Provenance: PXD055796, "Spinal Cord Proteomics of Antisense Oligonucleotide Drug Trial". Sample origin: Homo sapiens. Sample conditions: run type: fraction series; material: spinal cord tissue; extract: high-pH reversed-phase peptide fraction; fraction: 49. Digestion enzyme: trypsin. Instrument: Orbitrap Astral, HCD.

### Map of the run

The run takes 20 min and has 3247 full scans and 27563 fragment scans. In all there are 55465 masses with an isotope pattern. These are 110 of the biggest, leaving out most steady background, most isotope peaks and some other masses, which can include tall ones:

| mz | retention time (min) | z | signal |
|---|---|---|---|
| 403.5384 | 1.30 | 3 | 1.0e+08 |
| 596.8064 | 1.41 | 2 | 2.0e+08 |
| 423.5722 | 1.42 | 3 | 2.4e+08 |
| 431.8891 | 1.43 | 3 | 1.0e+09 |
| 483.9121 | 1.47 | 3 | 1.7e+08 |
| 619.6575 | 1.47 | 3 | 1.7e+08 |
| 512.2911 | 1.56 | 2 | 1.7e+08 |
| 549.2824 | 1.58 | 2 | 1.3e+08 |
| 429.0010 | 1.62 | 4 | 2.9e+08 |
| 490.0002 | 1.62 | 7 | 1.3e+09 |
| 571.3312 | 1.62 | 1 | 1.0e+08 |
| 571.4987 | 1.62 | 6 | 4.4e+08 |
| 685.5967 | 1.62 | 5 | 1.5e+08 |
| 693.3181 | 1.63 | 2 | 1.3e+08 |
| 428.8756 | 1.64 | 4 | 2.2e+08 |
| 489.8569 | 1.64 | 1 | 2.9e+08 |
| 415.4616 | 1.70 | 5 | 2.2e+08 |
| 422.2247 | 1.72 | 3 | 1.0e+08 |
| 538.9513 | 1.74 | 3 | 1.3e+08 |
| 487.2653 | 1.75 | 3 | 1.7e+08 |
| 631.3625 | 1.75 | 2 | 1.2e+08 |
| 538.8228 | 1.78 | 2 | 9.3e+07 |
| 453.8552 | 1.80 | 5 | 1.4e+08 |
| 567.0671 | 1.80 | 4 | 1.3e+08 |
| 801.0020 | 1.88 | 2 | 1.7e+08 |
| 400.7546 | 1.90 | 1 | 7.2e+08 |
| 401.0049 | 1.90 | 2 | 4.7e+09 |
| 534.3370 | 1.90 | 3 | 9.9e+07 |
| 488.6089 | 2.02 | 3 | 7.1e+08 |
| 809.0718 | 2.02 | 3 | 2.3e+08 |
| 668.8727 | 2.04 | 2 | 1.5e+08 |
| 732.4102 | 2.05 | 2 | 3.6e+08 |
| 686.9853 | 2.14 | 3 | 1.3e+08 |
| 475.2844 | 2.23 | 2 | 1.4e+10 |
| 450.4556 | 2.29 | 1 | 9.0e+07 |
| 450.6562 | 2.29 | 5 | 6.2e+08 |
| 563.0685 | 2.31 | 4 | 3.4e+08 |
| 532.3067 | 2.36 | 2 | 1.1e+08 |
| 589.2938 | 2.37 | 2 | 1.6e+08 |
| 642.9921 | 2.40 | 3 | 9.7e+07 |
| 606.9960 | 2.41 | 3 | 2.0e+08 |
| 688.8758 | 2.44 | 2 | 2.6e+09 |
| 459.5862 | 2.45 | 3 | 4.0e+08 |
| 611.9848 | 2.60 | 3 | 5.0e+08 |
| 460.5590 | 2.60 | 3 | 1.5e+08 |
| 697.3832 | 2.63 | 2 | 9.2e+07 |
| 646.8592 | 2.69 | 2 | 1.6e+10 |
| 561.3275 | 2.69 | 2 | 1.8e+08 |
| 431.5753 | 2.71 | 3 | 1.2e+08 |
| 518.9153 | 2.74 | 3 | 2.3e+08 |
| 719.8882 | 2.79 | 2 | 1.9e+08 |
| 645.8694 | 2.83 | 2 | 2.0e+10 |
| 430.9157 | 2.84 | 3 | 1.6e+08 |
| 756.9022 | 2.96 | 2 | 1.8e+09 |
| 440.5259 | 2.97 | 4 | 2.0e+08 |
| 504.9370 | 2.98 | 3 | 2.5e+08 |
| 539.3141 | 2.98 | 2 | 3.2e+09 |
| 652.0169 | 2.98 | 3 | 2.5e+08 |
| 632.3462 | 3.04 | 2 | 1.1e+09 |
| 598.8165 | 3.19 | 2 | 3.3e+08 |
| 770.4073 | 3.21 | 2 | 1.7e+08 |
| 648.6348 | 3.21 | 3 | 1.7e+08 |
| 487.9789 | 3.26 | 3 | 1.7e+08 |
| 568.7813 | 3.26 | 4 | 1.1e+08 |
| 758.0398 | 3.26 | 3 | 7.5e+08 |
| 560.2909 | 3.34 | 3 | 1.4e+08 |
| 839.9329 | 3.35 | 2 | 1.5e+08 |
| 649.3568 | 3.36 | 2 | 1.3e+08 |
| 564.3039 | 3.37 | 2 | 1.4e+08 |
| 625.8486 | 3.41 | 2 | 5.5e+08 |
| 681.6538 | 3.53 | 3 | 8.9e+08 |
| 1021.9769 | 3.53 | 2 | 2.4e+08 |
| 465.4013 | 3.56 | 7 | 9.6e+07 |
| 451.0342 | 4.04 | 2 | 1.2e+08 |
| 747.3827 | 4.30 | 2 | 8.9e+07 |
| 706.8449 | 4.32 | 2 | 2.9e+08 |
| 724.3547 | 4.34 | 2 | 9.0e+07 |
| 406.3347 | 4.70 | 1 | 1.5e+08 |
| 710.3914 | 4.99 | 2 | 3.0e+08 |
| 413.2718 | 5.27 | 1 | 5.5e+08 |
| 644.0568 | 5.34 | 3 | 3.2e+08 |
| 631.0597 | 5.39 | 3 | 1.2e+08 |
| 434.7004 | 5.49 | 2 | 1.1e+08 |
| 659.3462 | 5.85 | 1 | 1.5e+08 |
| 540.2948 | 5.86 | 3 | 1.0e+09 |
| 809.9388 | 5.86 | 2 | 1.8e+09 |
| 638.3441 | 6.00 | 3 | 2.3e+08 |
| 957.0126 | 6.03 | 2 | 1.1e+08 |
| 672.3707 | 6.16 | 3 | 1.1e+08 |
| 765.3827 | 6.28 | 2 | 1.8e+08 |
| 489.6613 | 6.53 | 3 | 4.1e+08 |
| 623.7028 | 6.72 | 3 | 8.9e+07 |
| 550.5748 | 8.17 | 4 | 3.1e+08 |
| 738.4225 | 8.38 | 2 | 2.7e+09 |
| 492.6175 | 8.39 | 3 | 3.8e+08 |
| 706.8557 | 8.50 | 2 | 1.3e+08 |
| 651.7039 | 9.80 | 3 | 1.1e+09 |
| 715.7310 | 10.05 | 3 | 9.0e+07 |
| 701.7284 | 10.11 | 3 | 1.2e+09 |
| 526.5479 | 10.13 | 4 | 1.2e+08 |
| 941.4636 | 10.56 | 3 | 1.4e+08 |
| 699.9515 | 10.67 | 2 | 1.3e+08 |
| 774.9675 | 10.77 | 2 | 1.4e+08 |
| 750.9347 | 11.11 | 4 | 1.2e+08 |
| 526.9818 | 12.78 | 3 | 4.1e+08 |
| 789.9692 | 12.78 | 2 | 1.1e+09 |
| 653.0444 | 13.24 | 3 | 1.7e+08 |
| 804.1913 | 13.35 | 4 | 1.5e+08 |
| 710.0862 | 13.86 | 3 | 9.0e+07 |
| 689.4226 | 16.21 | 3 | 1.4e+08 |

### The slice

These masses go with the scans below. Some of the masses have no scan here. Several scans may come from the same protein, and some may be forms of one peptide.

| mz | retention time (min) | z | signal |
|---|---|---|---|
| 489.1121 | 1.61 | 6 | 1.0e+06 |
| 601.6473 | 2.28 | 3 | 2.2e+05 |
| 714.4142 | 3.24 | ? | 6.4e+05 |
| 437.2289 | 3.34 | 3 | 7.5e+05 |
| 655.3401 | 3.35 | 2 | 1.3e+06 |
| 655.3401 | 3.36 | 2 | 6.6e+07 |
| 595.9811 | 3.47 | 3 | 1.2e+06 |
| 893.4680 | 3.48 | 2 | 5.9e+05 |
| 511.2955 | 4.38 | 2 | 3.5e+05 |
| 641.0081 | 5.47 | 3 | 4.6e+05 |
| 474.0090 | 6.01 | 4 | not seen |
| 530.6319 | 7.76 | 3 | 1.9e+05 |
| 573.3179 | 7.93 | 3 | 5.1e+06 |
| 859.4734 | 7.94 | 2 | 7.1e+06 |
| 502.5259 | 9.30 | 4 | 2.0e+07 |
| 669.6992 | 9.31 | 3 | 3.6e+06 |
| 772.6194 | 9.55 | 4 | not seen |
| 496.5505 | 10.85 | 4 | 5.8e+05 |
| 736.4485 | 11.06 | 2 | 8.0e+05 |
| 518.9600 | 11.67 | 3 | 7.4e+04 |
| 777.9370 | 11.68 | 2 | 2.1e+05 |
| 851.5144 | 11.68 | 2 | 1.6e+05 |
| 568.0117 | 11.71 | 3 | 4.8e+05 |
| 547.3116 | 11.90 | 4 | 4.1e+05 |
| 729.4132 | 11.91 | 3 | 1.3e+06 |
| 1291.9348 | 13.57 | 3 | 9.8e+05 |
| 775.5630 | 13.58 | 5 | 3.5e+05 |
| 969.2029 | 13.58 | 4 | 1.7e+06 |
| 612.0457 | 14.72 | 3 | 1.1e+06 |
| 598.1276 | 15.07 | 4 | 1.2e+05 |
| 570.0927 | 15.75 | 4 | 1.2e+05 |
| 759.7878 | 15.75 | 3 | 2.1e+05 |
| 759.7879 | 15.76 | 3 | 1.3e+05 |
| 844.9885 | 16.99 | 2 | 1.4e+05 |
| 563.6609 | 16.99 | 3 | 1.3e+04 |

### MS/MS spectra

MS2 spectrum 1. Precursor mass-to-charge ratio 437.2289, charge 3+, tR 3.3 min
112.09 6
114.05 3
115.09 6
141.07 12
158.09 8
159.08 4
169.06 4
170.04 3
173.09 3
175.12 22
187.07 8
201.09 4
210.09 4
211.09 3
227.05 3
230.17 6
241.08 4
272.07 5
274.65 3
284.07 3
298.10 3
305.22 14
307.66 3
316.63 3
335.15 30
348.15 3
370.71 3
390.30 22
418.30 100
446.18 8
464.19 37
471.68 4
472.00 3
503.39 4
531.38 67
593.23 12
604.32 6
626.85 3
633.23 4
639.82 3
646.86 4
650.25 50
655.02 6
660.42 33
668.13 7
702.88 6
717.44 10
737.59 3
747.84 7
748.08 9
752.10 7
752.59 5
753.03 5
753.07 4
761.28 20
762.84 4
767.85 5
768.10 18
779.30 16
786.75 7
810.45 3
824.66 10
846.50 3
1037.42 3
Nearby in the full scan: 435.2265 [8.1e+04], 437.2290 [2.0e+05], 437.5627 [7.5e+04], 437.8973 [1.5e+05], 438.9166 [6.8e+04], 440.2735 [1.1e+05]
Best hit: (tmtpro)-LLEGEEC(cam)R
ID confidence: 0.99
Other contenders: none found
Explained peaks: {"y1": 175.12, "y2": 335.15, "y3": 464.19, "y4": 593.23, "y5": 650.25, "y6": 779.30, "b1": 418.30, "b2": 531.38, "b3": 660.42, "b4": 717.44, "b5": 846.50, "y1-NH3": 158.09, "y3-H2O": 446.18, "y5-NH3": 633.23, "y5-H2O++": 316.63, "y6-H2O": 761.28, "a1": 390.30, "a2": 503.39, "int(EG-CO)": 159.08, "int(EG-H2O)": 169.06, "int(EG)": 187.07, "R-NH3 immonium": 112.09, "whole tag": 305.22}

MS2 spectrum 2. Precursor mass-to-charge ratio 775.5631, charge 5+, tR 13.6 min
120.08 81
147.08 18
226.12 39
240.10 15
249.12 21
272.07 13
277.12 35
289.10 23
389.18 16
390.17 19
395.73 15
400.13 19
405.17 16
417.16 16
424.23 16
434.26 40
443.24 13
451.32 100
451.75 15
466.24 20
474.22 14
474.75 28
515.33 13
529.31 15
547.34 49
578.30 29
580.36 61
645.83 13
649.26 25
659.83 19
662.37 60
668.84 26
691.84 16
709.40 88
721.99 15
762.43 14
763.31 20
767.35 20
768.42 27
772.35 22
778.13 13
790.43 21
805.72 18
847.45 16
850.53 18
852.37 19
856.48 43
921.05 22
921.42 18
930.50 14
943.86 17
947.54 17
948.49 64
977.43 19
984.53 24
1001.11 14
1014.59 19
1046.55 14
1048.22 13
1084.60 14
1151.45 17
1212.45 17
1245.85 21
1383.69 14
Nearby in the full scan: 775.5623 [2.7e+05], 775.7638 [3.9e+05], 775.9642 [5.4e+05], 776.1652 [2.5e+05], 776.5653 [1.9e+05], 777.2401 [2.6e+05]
Best hit: (tmtpro)-ELDQGTPQYMENMEQVFEQC(cam)QQFEEK(tmtpro)
ID confidence: 0.90
Other contenders: none found
Explained peaks: {"y1": 451.32, "y2": 580.36, "y3": 709.40, "y4": 856.48, "y5": 984.53, "b1": 434.26, "b2": 547.34, "b3": 662.37, "b4": 790.43, "b5": 847.45, "b6": 948.49, "y8-H2O++": 691.84, "a4": 762.43, "int(PQ)": 226.12, "int(FE-CO)": 249.12, "int(FE)": 277.12, "int(QC(cam))": 289.10, "int(PQY)": 389.18, "int(FEQ)": 405.17, "int(QC(cam)Q)": 417.16, "int(PQYME)": 649.26, "int(PQYMEN)": 763.31, "F immonium": 120.08}

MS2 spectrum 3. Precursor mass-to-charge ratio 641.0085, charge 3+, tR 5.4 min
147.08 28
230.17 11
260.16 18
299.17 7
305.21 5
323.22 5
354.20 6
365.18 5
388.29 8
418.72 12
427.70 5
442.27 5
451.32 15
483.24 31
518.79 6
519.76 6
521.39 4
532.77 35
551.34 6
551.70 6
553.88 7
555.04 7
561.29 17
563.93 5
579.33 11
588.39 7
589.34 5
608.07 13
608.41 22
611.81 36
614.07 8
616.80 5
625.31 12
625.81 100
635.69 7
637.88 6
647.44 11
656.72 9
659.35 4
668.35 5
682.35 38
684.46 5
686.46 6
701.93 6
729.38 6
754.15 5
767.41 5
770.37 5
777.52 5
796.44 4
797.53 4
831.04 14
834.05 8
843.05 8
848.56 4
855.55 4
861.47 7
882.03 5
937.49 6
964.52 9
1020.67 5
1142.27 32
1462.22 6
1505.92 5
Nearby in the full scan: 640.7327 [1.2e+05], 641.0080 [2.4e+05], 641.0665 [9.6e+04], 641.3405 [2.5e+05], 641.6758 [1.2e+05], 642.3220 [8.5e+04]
Best hit: (tmtpro)-HHQEEVGELLGQIQ
ID confidence: 0.99
Other contenders: none found
Explained peaks: {"y1": 147.08, "y2": 260.16, "b1": 442.27, "b2": 579.33, "b3++": 354.20, "b4++": 418.72, "b5++": 483.24, "b6++": 532.77, "b7++": 561.29, "b8++": 625.81, "b9++": 682.35, "b11++": 767.41, "b8-H2O++": 616.80, "a2": 551.34, "int(LGQ)": 299.17, "whole tag": 305.21}

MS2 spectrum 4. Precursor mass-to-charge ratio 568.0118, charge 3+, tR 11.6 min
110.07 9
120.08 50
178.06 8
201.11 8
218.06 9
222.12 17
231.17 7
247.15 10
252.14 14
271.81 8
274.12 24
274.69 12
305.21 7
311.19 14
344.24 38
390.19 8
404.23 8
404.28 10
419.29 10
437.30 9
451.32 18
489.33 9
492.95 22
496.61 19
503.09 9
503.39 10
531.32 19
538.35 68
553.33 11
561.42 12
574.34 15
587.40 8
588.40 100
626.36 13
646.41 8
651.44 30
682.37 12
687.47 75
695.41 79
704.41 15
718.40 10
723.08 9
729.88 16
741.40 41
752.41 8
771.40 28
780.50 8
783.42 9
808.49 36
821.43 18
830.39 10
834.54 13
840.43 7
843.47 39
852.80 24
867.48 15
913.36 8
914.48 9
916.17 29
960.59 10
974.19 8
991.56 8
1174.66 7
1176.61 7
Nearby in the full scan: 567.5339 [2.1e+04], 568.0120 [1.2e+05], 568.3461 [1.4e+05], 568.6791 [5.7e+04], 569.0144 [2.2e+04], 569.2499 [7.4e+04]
Best hit: (tmtpro)-ALVVFGC(cam)ISK(tmtpro)
ID confidence: 0.99
Other contenders: none found
Explained peaks: {"y1": 451.32, "y2": 538.35, "y3": 651.44, "b2": 489.33, "b3": 588.40, "b4": 687.47, "b5": 834.54, "F immonium": 120.08, "whole tag": 305.21}

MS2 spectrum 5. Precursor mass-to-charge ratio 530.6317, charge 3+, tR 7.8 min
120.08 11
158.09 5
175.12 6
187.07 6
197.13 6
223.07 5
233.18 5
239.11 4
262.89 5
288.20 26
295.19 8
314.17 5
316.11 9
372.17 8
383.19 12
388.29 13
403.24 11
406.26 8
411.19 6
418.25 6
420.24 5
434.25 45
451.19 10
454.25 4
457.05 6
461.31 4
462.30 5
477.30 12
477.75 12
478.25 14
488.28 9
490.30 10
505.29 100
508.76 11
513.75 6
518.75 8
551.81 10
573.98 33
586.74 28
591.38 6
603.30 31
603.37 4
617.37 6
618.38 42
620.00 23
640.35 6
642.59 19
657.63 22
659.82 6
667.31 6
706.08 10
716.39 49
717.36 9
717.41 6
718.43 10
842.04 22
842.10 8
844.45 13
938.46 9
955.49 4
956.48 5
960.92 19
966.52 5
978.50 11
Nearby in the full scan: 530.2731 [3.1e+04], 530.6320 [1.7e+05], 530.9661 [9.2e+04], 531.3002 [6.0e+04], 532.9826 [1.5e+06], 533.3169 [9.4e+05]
Best hit: (tmtpro)-EAIQQLDAELR
ID confidence: 0.99
Other contenders: none found
Explained peaks: {"y1": 175.12, "y2": 288.20, "y4": 488.28, "y5": 603.30, "y6": 716.39, "y7": 844.45, "b1": 434.25, "b2": 505.29, "b3": 618.38, "y1-NH3": 158.09, "y8-NH3": 955.49, "y8-H2O++": 477.75, "y8-NH3++": 478.25, "a1": 406.26, "a2": 477.30, "int(DA)": 187.07, "int(AEL)": 314.17, "int(DAE)": 316.11, "y8-NH3 13C": 956.48}

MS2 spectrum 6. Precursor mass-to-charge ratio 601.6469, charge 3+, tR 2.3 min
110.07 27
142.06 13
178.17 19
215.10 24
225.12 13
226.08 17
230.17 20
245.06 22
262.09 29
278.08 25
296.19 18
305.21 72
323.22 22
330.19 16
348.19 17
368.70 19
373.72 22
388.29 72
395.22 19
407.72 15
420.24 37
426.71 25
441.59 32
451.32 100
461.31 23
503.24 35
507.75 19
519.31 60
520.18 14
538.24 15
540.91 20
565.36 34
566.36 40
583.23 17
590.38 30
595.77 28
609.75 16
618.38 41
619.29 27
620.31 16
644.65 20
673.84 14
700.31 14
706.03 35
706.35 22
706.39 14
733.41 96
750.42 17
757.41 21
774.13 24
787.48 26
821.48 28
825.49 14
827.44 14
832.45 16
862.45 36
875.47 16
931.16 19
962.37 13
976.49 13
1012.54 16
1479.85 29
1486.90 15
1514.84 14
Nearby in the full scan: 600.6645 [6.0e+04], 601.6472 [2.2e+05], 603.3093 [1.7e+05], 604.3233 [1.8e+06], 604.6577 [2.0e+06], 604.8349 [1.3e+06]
Best hit: (tmtpro)-DVVDENNM(ox)NK(tmtpro) selected as M+1
ID confidence: 0.99
Other contenders: none found
Explained peaks: {"y1": 451.32, "y2": 565.36, "b1": 420.24, "b2": 519.31, "b3": 618.38, "b4": 733.41, "b5": 862.45, "b6": 976.49, "y3-NH3++": 348.19, "a3": 590.38, "whole tag": 305.21, "y2 13C": 566.36}

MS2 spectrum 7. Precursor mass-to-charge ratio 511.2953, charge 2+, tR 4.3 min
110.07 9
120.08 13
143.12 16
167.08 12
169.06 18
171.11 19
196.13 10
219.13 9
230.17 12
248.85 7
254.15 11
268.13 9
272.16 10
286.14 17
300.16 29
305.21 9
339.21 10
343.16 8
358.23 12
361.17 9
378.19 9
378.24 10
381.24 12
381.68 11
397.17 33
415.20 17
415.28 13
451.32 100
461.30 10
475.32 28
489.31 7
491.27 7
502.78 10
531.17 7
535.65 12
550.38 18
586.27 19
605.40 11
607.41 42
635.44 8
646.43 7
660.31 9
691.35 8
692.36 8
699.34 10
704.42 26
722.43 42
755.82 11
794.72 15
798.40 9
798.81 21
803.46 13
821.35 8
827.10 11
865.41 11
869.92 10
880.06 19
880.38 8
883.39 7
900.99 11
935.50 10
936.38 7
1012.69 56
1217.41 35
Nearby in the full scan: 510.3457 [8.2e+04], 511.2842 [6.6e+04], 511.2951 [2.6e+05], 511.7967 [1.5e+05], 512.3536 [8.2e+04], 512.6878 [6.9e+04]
Best hit: (ac)-SGLDGVK(tmtpro)
ID confidence: 0.99
Other contenders: none found
Explained peaks: {"y1": 451.32, "y2": 550.38, "y3": 607.41, "y4": 722.43, "b3": 300.16, "y4-H2O": 704.42, "b2-H2O": 169.06, "b4-H2O": 397.17, "a3": 272.16, "precursor-NH3++": 502.78, "int(GLD)": 286.14, "int(GLDG)": 343.16, "whole tag": 305.21}

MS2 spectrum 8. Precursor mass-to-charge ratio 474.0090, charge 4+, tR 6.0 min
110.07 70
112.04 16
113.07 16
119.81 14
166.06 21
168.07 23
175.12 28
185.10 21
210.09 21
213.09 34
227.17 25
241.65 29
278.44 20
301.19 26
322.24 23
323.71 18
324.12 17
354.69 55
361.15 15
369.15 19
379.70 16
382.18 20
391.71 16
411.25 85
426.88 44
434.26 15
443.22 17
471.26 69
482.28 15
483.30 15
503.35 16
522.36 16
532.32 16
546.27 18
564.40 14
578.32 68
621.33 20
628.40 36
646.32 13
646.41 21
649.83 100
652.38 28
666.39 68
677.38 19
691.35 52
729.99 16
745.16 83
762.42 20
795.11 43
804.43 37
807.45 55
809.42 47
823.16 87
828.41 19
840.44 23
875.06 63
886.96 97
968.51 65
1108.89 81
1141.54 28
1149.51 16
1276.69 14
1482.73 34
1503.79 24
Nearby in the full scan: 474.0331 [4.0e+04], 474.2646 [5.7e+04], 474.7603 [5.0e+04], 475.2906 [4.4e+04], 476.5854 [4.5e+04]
Best hit: (tmtpro)-EQEHLLEDIAHVR
ID confidence: 0.99
Other contenders: none found
Explained peaks: {"y1": 175.12, "y3": 411.25, "y4": 482.28, "y4++": 241.65, "b1": 434.26, "b3": 691.35, "b4": 828.41, "b5++": 471.26, "b8++": 649.83, "H immonium": 110.07}

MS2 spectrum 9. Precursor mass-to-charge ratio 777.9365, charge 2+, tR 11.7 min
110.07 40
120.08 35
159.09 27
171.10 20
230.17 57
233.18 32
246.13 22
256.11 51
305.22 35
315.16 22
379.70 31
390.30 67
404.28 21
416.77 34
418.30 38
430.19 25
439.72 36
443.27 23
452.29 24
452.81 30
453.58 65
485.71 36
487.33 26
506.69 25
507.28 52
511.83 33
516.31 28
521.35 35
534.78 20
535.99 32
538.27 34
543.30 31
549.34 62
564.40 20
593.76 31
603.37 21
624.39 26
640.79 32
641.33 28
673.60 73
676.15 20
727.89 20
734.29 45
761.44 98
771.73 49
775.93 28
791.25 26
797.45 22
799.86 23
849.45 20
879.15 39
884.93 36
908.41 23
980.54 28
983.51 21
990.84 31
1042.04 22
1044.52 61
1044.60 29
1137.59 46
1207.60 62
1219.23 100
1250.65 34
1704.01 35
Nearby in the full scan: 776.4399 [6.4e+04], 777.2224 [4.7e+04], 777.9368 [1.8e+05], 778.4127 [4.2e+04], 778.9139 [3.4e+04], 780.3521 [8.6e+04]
Best hit: (tmtpro)-IMTFC(cam)FK(tmtpro)
ID confidence: 0.85
Other contenders: none found
Explained peaks: {"y6": 1137.59, "b1": 418.30, "b2": 549.34, "b4": 797.45, "a1": 390.30, "a2": 521.35, "F immonium": 120.08, "whole tag": 305.22}

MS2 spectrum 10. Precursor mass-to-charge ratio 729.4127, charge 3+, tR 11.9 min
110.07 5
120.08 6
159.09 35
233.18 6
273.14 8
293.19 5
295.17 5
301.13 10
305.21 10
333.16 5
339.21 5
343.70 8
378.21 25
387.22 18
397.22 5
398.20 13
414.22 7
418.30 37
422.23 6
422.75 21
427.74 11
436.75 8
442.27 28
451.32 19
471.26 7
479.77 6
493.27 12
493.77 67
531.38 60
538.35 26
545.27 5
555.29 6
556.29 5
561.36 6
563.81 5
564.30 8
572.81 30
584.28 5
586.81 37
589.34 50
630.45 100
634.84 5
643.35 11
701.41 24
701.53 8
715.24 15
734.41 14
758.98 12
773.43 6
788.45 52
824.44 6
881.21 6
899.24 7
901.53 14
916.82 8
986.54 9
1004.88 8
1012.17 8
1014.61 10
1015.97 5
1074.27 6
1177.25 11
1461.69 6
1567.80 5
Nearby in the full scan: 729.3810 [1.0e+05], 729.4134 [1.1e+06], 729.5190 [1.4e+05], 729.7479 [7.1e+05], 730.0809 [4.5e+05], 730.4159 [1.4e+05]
Best hit: (tmtpro)-HFPSVNWLISYSK(tmtpro)
ID confidence: 0.99
Other contenders: none found
Explained peaks: {"y1": 451.32, "y2": 538.35, "y3": 701.41, "y4": 788.45, "y5": 901.53, "y6": 1014.61, "b1": 442.27, "b2": 589.34, "b2++": 295.17, "b3++": 343.70, "b4": 773.43, "b4++": 387.22, "b5++": 436.75, "b6": 986.54, "b6++": 493.77, "b7++": 586.81, "b8++": 643.35, "b4-H2O++": 378.21, "b5-H2O++": 427.74, "b8-NH3++": 634.84, "b10-H2O++": 734.41, "a2": 561.36, "int(NW-CO)": 273.14, "int(NW)": 301.13, "int(PSVN)": 398.20, "int(NWL)": 414.22, "int(PSVNW)": 584.28, "H immonium": 110.07, "F immonium": 120.08, "W immonium": 159.09, "whole tag": 305.21}

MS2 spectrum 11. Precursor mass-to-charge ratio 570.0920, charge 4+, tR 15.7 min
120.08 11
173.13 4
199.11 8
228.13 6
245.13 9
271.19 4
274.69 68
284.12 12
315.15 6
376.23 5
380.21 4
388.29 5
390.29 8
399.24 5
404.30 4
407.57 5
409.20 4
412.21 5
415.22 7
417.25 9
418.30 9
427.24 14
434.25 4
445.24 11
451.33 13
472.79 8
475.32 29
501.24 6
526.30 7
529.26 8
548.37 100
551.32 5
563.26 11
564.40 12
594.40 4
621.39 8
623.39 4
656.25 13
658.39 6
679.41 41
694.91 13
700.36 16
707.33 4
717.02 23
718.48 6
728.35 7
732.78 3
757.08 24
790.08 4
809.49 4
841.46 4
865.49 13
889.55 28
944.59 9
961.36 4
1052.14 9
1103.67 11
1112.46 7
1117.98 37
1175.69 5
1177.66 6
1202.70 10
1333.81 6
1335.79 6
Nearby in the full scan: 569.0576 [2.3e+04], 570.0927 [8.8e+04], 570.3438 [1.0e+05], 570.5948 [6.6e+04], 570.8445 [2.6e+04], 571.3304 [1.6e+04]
Best hit: (tmtpro)-IGFGPIPFSLPEGLPK(tmtpro)
ID confidence: 0.99
Other contenders: none found
Explained peaks: {"y1": 451.33, "y2": 548.37, "y2++": 274.69, "y4": 718.48, "y6": 944.59, "y6++": 472.79, "y10++": 694.91, "b1": 418.30, "b2": 475.32, "b4": 679.41, "b6": 889.55, "b10": 1333.81, "b9-H2O": 1202.70, "a3": 594.40, "int(PF)": 245.13, "int(PEG)": 284.12, "int(IPFS)": 445.24, "F immonium": 120.08}

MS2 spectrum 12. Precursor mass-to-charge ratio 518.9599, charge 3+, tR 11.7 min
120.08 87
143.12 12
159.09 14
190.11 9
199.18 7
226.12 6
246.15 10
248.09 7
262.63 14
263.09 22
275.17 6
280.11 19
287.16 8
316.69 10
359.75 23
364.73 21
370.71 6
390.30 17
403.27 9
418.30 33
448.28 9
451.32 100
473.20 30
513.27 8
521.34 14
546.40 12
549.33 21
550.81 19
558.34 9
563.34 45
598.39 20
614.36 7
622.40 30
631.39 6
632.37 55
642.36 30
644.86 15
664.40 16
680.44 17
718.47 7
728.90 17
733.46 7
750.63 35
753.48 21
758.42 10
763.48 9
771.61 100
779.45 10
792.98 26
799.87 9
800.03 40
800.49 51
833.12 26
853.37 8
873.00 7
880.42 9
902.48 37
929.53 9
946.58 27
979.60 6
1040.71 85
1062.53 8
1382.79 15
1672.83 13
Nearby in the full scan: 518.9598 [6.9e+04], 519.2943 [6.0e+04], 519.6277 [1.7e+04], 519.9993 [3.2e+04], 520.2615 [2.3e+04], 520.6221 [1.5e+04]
Best hit: (tmtpro)-IMTFC(cam)FK(tmtpro)
ID confidence: 0.95
Other contenders: none found
Explained peaks: {"y1": 451.32, "y2": 598.39, "y3": 758.42, "b1": 418.30, "b2": 549.33, "b3-H2O": 632.37, "b4-H2O": 779.45, "a1": 390.30, "a2": 521.34, "a3": 622.40, "F immonium": 120.08}

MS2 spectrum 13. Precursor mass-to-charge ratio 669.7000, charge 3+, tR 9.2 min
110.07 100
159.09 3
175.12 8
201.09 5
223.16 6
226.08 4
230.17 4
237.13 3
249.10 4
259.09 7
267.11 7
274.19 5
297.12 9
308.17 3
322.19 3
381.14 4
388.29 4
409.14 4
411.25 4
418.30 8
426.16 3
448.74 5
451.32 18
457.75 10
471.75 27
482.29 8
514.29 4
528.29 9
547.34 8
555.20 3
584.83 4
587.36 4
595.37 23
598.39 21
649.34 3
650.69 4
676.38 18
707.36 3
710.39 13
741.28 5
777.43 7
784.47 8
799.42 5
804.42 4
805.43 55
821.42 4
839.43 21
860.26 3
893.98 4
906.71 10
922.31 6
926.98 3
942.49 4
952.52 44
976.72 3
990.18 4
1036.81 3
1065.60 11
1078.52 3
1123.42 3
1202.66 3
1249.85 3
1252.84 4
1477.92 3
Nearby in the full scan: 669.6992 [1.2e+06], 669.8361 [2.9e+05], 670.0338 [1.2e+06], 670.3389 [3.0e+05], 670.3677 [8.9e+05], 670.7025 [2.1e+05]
Relative to scan 8, this peptide measures about 114.07 Da heavier. Shared peaks include that scan's y1, y3 and y4. Moved by the same mass, divided by the ion's charge: that scan's b3 to 805.43 (b4 here), b4 to 942.49 (b5 here), b5++ to 528.29 (b6++ here).
Best hit: (tmtpro)-LEQ(deam)EHLLEDIAHVR
ID confidence: 0.99
Other contenders: none found
Explained peaks: {"y1": 175.12, "y2": 274.19, "y3": 411.25, "y4": 482.29, "y5": 595.37, "y6": 710.39, "y7": 839.43, "y8": 952.52, "y9": 1065.60, "y10": 1202.66, "b1": 418.30, "b2": 547.34, "b3": 676.38, "b4": 805.43, "b5": 942.49, "b5++": 471.75, "b6++": 528.29, "b7++": 584.83, "b8++": 649.34, "y7-H2O": 821.42, "a4": 777.43, "int(HV)": 237.13, "int(EH-H2O)": 249.10, "int(EQ(deam))": 259.09, "int(EH)": 267.11, "int(AHV)": 308.17, "int(IAH)": 322.19, "H immonium": 110.07}

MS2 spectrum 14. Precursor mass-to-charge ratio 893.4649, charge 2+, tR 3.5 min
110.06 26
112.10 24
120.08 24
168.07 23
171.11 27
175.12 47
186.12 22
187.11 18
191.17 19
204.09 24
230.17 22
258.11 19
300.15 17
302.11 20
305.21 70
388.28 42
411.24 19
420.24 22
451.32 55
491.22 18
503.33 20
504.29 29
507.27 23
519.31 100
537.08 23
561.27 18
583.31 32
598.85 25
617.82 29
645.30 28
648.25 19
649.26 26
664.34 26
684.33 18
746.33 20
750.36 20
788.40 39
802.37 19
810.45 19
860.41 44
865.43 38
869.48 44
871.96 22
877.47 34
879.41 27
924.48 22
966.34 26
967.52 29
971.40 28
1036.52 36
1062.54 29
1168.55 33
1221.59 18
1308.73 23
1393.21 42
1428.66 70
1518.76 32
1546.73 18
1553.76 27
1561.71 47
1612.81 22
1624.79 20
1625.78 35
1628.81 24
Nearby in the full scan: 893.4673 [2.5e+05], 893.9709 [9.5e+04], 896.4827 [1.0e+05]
Best hit: (tmtpro)-DVVDENNMNK(tmtpro)
ID confidence: 0.99
Other contenders: none found
Explained peaks: {"y1": 451.32, "y5": 924.48, "y7": 1168.55, "b1": 420.24, "b2": 519.31, "whole tag": 305.21}

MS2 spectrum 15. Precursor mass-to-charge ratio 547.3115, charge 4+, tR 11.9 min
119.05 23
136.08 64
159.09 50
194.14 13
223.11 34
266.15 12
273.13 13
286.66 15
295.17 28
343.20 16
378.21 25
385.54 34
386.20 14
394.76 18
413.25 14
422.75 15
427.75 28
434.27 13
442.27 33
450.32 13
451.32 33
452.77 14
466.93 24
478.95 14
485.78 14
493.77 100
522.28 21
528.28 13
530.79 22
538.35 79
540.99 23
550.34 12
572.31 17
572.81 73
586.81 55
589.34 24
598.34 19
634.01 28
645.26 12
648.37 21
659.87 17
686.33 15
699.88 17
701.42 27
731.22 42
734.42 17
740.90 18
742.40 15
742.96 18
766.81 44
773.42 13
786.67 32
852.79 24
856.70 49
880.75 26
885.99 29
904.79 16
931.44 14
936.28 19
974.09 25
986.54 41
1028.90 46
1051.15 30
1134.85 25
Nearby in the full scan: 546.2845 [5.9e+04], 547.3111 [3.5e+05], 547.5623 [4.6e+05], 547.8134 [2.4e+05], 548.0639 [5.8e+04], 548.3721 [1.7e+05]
The same neutral mass as scan 10, at another charge and at about the same time. Recurring here: scan 10's b2++, b4, b6, b6++, b7++, y1, y2 and y3.
Best hit: (tmtpro)-HFPSVNWLISYSK(tmtpro)
ID confidence: 0.99
Other contenders: none found
Explained peaks: {"y1": 451.32, "y2": 538.35, "y3": 701.42, "b1": 442.27, "b2": 589.34, "b2++": 295.17, "b4": 773.42, "b6": 986.54, "b6++": 493.77, "b7++": 586.81, "b9++": 699.88, "y10-NH3++": 742.40, "b4-H2O++": 378.21, "b5-H2O++": 427.75, "b10-H2O++": 734.42, "Y immonium": 136.08, "W immonium": 159.09}

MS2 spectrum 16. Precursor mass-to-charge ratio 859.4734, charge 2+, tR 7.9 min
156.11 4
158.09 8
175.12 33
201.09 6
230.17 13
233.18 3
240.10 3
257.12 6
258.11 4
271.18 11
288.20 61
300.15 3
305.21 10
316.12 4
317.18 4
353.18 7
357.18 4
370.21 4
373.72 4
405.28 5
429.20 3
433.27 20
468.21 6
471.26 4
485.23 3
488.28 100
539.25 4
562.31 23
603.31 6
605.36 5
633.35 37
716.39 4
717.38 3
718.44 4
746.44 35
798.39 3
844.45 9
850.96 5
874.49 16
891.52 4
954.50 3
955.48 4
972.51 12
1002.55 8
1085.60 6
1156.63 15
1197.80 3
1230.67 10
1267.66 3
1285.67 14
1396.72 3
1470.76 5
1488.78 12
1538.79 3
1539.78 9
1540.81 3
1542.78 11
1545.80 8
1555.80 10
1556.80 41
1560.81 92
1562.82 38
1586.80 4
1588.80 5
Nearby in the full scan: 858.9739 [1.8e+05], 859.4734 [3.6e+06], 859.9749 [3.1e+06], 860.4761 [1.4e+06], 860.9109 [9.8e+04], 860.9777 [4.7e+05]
Against scan 5, this peptide measures about 128.06 Da heavier. Recurring here: scan 5's y1, y2, y4, y5, y6 and y7. Shifted by that mass: that scan's b1 to 562.31 (b2 here), b2 to 633.35 (b3 here), b3 to 746.44 (b4 here).
Best hit: (tmtpro)-QEAIQQLDAELR
ID confidence: 0.99
Other contenders: none found
Explained peaks: {"y1": 175.12, "y2": 288.20, "y4": 488.28, "y5": 603.31, "y6": 716.39, "y7": 844.45, "y8": 972.51, "y9": 1085.60, "y10": 1156.63, "y11": 1285.67, "b1": 433.27, "b2": 562.31, "b3": 633.35, "b4": 746.44, "b5": 874.49, "b6": 1002.55, "b8": 1230.67, "y1-NH3": 158.09, "y2-NH3": 271.18, "y4-NH3": 471.26, "y8-H2O": 954.50, "y8-NH3": 955.48, "y11-H2O": 1267.66, "a1": 405.28, "a3": 605.36, "a4": 718.44, "precursor-NH3++": 850.96, "int(EA)": 201.09, "int(QQ)": 257.12, "int(LDA)": 300.15, "int(DAE)": 316.12, "int(QLD)": 357.18, "int(IQQ)": 370.21, "int(LDAE)": 429.20, "int(QQLD)": 485.23, "whole tag": 305.21}

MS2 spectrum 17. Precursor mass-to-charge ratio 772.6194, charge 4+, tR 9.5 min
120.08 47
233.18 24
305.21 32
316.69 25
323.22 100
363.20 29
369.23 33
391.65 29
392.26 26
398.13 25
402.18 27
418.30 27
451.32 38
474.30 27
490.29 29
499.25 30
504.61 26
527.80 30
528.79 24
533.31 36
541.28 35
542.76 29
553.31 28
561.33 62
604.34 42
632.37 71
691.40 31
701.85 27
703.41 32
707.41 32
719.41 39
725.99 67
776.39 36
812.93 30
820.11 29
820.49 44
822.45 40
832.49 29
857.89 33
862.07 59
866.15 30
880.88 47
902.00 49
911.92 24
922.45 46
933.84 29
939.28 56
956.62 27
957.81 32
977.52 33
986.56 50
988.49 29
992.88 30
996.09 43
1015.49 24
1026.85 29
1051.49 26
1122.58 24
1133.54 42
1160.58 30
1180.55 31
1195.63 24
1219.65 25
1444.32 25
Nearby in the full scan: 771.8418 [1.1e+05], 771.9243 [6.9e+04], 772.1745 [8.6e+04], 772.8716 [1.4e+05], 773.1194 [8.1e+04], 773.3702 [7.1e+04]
Best hit: (tmtpro)-GAGAASSTDSLDTLSN(deam)GPEGC(cam)MVAVATSR
ID confidence: 0.85
Other contenders: none found
Explained peaks: {"y3": 363.20, "y5": 533.31, "y6": 604.34, "y7": 703.41, "y10": 1051.49, "y11": 1180.55, "b3": 490.29, "b4": 561.33, "b5": 632.37, "b6": 719.41}

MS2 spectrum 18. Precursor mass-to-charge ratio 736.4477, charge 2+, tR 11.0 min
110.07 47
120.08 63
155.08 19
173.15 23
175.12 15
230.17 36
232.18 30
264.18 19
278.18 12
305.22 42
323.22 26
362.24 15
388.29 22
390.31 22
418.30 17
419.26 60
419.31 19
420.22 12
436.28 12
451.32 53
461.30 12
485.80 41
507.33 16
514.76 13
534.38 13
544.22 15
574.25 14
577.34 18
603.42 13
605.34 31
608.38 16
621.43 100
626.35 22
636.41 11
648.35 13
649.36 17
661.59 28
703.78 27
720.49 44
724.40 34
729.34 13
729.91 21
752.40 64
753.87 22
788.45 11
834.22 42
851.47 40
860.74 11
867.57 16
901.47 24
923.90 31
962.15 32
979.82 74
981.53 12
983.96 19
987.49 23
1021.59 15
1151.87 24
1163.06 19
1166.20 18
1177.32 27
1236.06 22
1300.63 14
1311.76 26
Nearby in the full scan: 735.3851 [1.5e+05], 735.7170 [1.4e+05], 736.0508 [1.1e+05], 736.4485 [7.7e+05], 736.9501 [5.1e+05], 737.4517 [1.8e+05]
Best hit: (tmtpro)-NWFVGLK(tmtpro)
ID confidence: 0.98
Other contenders: none found
Explained peaks: {"y1": 451.32, "y3": 621.43, "y4": 720.49, "y5": 867.57, "b1": 419.26, "b2": 605.34, "b3": 752.40, "b4": 851.47, "b6": 1021.59, "y3-H2O": 603.42, "a2": 577.34, "a3": 724.40, "F immonium": 120.08, "whole tag": 305.22}

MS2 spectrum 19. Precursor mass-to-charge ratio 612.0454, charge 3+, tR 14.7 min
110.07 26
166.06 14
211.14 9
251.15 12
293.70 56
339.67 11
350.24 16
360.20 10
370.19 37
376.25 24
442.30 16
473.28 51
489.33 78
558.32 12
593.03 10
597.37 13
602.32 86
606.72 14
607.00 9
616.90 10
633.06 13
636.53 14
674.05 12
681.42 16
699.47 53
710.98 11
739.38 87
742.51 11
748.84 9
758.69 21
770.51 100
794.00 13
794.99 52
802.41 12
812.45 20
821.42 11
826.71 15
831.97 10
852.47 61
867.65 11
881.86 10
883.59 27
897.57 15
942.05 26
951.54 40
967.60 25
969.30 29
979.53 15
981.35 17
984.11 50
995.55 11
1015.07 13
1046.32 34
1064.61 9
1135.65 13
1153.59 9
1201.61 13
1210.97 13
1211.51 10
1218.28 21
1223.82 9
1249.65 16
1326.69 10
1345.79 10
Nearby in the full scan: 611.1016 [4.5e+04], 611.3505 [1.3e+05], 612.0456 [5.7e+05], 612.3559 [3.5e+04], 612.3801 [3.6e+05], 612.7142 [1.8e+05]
Best hit: (tmtpro)-ALPLALVLHELGAGR
ID confidence: 0.99
Other contenders: none found
Explained peaks: {"y4": 360.20, "y5": 473.28, "y6": 602.32, "y7": 739.38, "y7++": 370.19, "y8": 852.47, "y9": 951.54, "y10": 1064.61, "y11": 1135.65, "y13": 1345.79, "b1": 376.25, "b2": 489.33, "b4": 699.47, "b5": 770.51, "b6": 883.59, "b9++": 616.90, "b10++": 681.42, "a5": 742.51, "int(LP)": 211.14, "int(LH)": 251.15, "H immonium": 110.07}

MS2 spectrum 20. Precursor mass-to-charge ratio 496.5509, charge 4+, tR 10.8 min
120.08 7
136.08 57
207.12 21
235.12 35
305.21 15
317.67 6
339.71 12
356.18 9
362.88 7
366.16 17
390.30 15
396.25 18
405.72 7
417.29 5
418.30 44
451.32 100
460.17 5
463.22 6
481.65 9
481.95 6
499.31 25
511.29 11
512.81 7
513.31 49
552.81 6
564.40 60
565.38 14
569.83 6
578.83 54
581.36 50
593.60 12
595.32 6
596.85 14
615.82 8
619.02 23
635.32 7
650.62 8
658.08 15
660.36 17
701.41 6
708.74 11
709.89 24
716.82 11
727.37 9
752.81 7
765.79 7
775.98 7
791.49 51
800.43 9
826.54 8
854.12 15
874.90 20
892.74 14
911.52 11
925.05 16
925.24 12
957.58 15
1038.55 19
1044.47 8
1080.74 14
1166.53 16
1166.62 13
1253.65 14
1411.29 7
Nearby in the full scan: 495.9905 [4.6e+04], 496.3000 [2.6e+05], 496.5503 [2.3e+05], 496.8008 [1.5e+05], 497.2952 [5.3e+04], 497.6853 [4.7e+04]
Best hit: (tmtpro)-IYPLPHMYVIK(tmtpro) selected as M+1
ID confidence: 0.99
Other contenders: none found
Explained peaks: {"y1": 451.32, "y2": 564.40, "y4": 826.54, "y5": 957.58, "y9++": 701.41, "b1": 418.30, "b2": 581.36, "b4": 791.49, "b6++": 513.31, "b7++": 578.83, "b8++": 660.36, "b9++": 709.89, "b7-H2O++": 569.83, "a1": 390.30, "int(PH-CO)": 207.12, "int(PH)": 235.12, "Y immonium": 136.08, "whole tag": 305.21}

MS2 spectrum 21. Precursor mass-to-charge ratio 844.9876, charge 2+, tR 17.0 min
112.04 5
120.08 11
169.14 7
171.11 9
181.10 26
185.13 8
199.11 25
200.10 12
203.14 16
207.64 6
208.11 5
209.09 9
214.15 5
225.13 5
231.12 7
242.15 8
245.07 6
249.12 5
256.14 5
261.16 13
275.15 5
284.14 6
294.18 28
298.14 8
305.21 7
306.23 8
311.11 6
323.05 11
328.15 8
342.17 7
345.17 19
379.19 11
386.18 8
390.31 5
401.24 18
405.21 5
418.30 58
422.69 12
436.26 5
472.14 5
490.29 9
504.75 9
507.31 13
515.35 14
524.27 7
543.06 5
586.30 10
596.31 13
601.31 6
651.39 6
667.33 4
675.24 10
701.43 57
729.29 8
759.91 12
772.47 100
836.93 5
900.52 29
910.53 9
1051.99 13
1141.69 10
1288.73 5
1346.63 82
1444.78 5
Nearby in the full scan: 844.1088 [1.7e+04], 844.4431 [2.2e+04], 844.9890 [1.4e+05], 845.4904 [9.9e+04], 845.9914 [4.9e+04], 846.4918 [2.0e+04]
Best hit: (tmtpro)-LPWAQLFQPTIA
ID confidence: 0.99
Other contenders: none found
Explained peaks: {"y2": 203.14, "y4": 401.24, "b1": 418.30, "b2": 515.35, "b3": 701.43, "b4": 772.47, "b5": 900.52, "b8": 1288.73, "y2-H2O": 185.13, "a1": 390.31, "int(WAQ)": 386.18, "int(PWAQL)": 596.31, "F immonium": 120.08, "whole tag": 305.21}

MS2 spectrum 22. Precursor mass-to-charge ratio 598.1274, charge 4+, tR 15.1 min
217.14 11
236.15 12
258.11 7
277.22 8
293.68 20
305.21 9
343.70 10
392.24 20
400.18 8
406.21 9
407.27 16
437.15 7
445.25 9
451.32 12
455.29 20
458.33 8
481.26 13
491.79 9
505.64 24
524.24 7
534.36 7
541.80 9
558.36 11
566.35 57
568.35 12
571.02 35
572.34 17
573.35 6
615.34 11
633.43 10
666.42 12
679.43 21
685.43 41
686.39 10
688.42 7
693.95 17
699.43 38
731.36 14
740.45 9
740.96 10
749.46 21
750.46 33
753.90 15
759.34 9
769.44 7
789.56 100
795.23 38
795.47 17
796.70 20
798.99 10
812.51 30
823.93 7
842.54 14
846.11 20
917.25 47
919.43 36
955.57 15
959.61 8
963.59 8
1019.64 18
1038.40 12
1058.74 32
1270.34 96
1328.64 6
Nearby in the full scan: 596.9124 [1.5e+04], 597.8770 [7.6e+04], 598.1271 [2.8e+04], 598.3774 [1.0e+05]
Best hit: (tmtpro)-SPPILPPHLLQVILN(deam)K(tmtpro) selected as M+1
ID confidence: 0.90
Other contenders: none found
Explained peaks: {"y1": 451.32, "y2": 566.35, "y3": 679.43, "y6": 1019.64, "y15+++": 666.42, "b1": 392.24, "b4": 699.43, "b5": 812.51, "b8++": 572.34, "b10++": 685.43, "b11++": 749.46, "b12++": 798.99, "b11-H2O++": 740.45, "a3": 558.36, "int(LPPH)": 445.25, "int(PPHLLQ)": 686.39, "whole tag": 305.21}

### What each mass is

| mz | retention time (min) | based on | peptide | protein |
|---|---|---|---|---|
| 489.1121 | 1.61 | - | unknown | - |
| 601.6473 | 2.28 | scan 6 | (tmtpro)-DVVDENNM(ox)NK(tmtpro) selected as M+1 | NF1 |
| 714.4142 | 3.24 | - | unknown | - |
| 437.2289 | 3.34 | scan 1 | (tmtpro)-LLEGEEC(cam)R | NEFH (or a close relative) |
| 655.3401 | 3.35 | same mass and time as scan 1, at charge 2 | (tmtpro)-LLEGEEC(cam)R | NEFH (or a close relative) |
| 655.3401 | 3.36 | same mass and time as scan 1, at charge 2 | (tmtpro)-LLEGEEC(cam)R | NEFH (or a close relative) |
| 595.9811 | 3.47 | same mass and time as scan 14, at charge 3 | (tmtpro)-DVVDENNMNK(tmtpro) | NF1 |
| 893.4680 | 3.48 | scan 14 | (tmtpro)-DVVDENNMNK(tmtpro) | NF1 |
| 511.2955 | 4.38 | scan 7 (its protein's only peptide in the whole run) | (ac)-SGLDGVK(tmtpro) | TSPYL1 (rests on one peptide) |
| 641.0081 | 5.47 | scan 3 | (tmtpro)-HHQEEVGELLGQIQ | NEFH |
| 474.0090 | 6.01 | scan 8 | (tmtpro)-EQEHLLEDIAHVR | NEFH |
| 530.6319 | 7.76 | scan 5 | (tmtpro)-EAIQQLDAELR | NEFH |
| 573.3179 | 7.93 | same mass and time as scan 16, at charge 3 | (tmtpro)-QEAIQQLDAELR | NEFH |
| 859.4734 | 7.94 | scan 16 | (tmtpro)-QEAIQQLDAELR | NEFH |
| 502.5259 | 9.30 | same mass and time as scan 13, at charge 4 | (tmtpro)-LEQ(deam)EHLLEDIAHVR | NEFH |
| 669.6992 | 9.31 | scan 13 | (tmtpro)-LEQ(deam)EHLLEDIAHVR | NEFH |
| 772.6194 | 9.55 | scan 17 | (tmtpro)-GAGAASSTDSLDTLSN(deam)GPEGC(cam)MVAVATSR | NEFH |
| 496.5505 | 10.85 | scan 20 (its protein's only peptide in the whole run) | (tmtpro)-IYPLPHMYVIK(tmtpro) selected as M+1 | SDHB (rests on one peptide) |
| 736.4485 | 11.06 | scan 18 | (tmtpro)-NWFVGLK(tmtpro) | FGF1 |
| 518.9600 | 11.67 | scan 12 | (tmtpro)-IMTFC(cam)FK(tmtpro) | NF1 |
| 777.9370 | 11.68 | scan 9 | (tmtpro)-IMTFC(cam)FK(tmtpro) | NF1 |
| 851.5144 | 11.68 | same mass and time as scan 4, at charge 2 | (tmtpro)-ALVVFGC(cam)ISK(tmtpro) | NF1 |
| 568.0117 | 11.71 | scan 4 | (tmtpro)-ALVVFGC(cam)ISK(tmtpro) | NF1 |
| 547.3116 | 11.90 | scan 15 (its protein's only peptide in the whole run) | (tmtpro)-HFPSVNWLISYSK(tmtpro) | ATP6V1A (rests on one peptide) |
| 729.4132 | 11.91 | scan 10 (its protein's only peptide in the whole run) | (tmtpro)-HFPSVNWLISYSK(tmtpro) | ATP6V1A (rests on one peptide) |
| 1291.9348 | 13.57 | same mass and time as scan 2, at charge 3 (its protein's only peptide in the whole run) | (tmtpro)-ELDQGTPQYMENMEQVFEQC(cam)QQFEEK(tmtpro) | PACSIN2 (rests on one peptide) |
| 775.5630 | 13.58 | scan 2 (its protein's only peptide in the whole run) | (tmtpro)-ELDQGTPQYMENMEQVFEQC(cam)QQFEEK(tmtpro) | PACSIN2 (rests on one peptide) |
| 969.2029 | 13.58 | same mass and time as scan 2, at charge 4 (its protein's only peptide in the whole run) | (tmtpro)-ELDQGTPQYMENMEQVFEQC(cam)QQFEEK(tmtpro) | PACSIN2 (rests on one peptide) |
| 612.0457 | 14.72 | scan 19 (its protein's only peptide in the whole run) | (tmtpro)-ALPLALVLHELGAGR | TYMP (rests on one peptide) |
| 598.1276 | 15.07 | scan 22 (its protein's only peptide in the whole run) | (tmtpro)-SPPILPPHLLQVILN(deam)K(tmtpro) selected as M+1 | PRKAB2 (rests on one peptide) |
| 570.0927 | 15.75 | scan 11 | (tmtpro)-IGFGPIPFSLPEGLPK(tmtpro) | NEFH |
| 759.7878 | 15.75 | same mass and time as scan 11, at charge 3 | (tmtpro)-IGFGPIPFSLPEGLPK(tmtpro) | NEFH |
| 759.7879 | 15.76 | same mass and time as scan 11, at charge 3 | (tmtpro)-IGFGPIPFSLPEGLPK(tmtpro) | NEFH |
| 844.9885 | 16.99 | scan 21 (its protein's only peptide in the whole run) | (tmtpro)-LPWAQLFQPTIA | GGT5 (rests on one peptide) |
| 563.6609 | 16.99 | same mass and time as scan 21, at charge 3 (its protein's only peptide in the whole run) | (tmtpro)-LPWAQLFQPTIA | GGT5 (rests on one peptide) |

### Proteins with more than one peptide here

- Scans 1, 3, 5, 8, 11, 13, 16 and 17: 8 peptides of Neurofilament heavy polypeptide (NEFH, P12036). These scans cover residues 67-95, 169-182, 233-246, 361-372 and 405-428 of its 1020 residues. 1 of the peptides could also come from a close relative.
- Scans 4, 6, 9, 12 and 14: 3 peptides of Neurofibromin (NF1, P21359). These scans cover residues 287-296, 1284-1290 and 2248-2257 of its 2839 residues.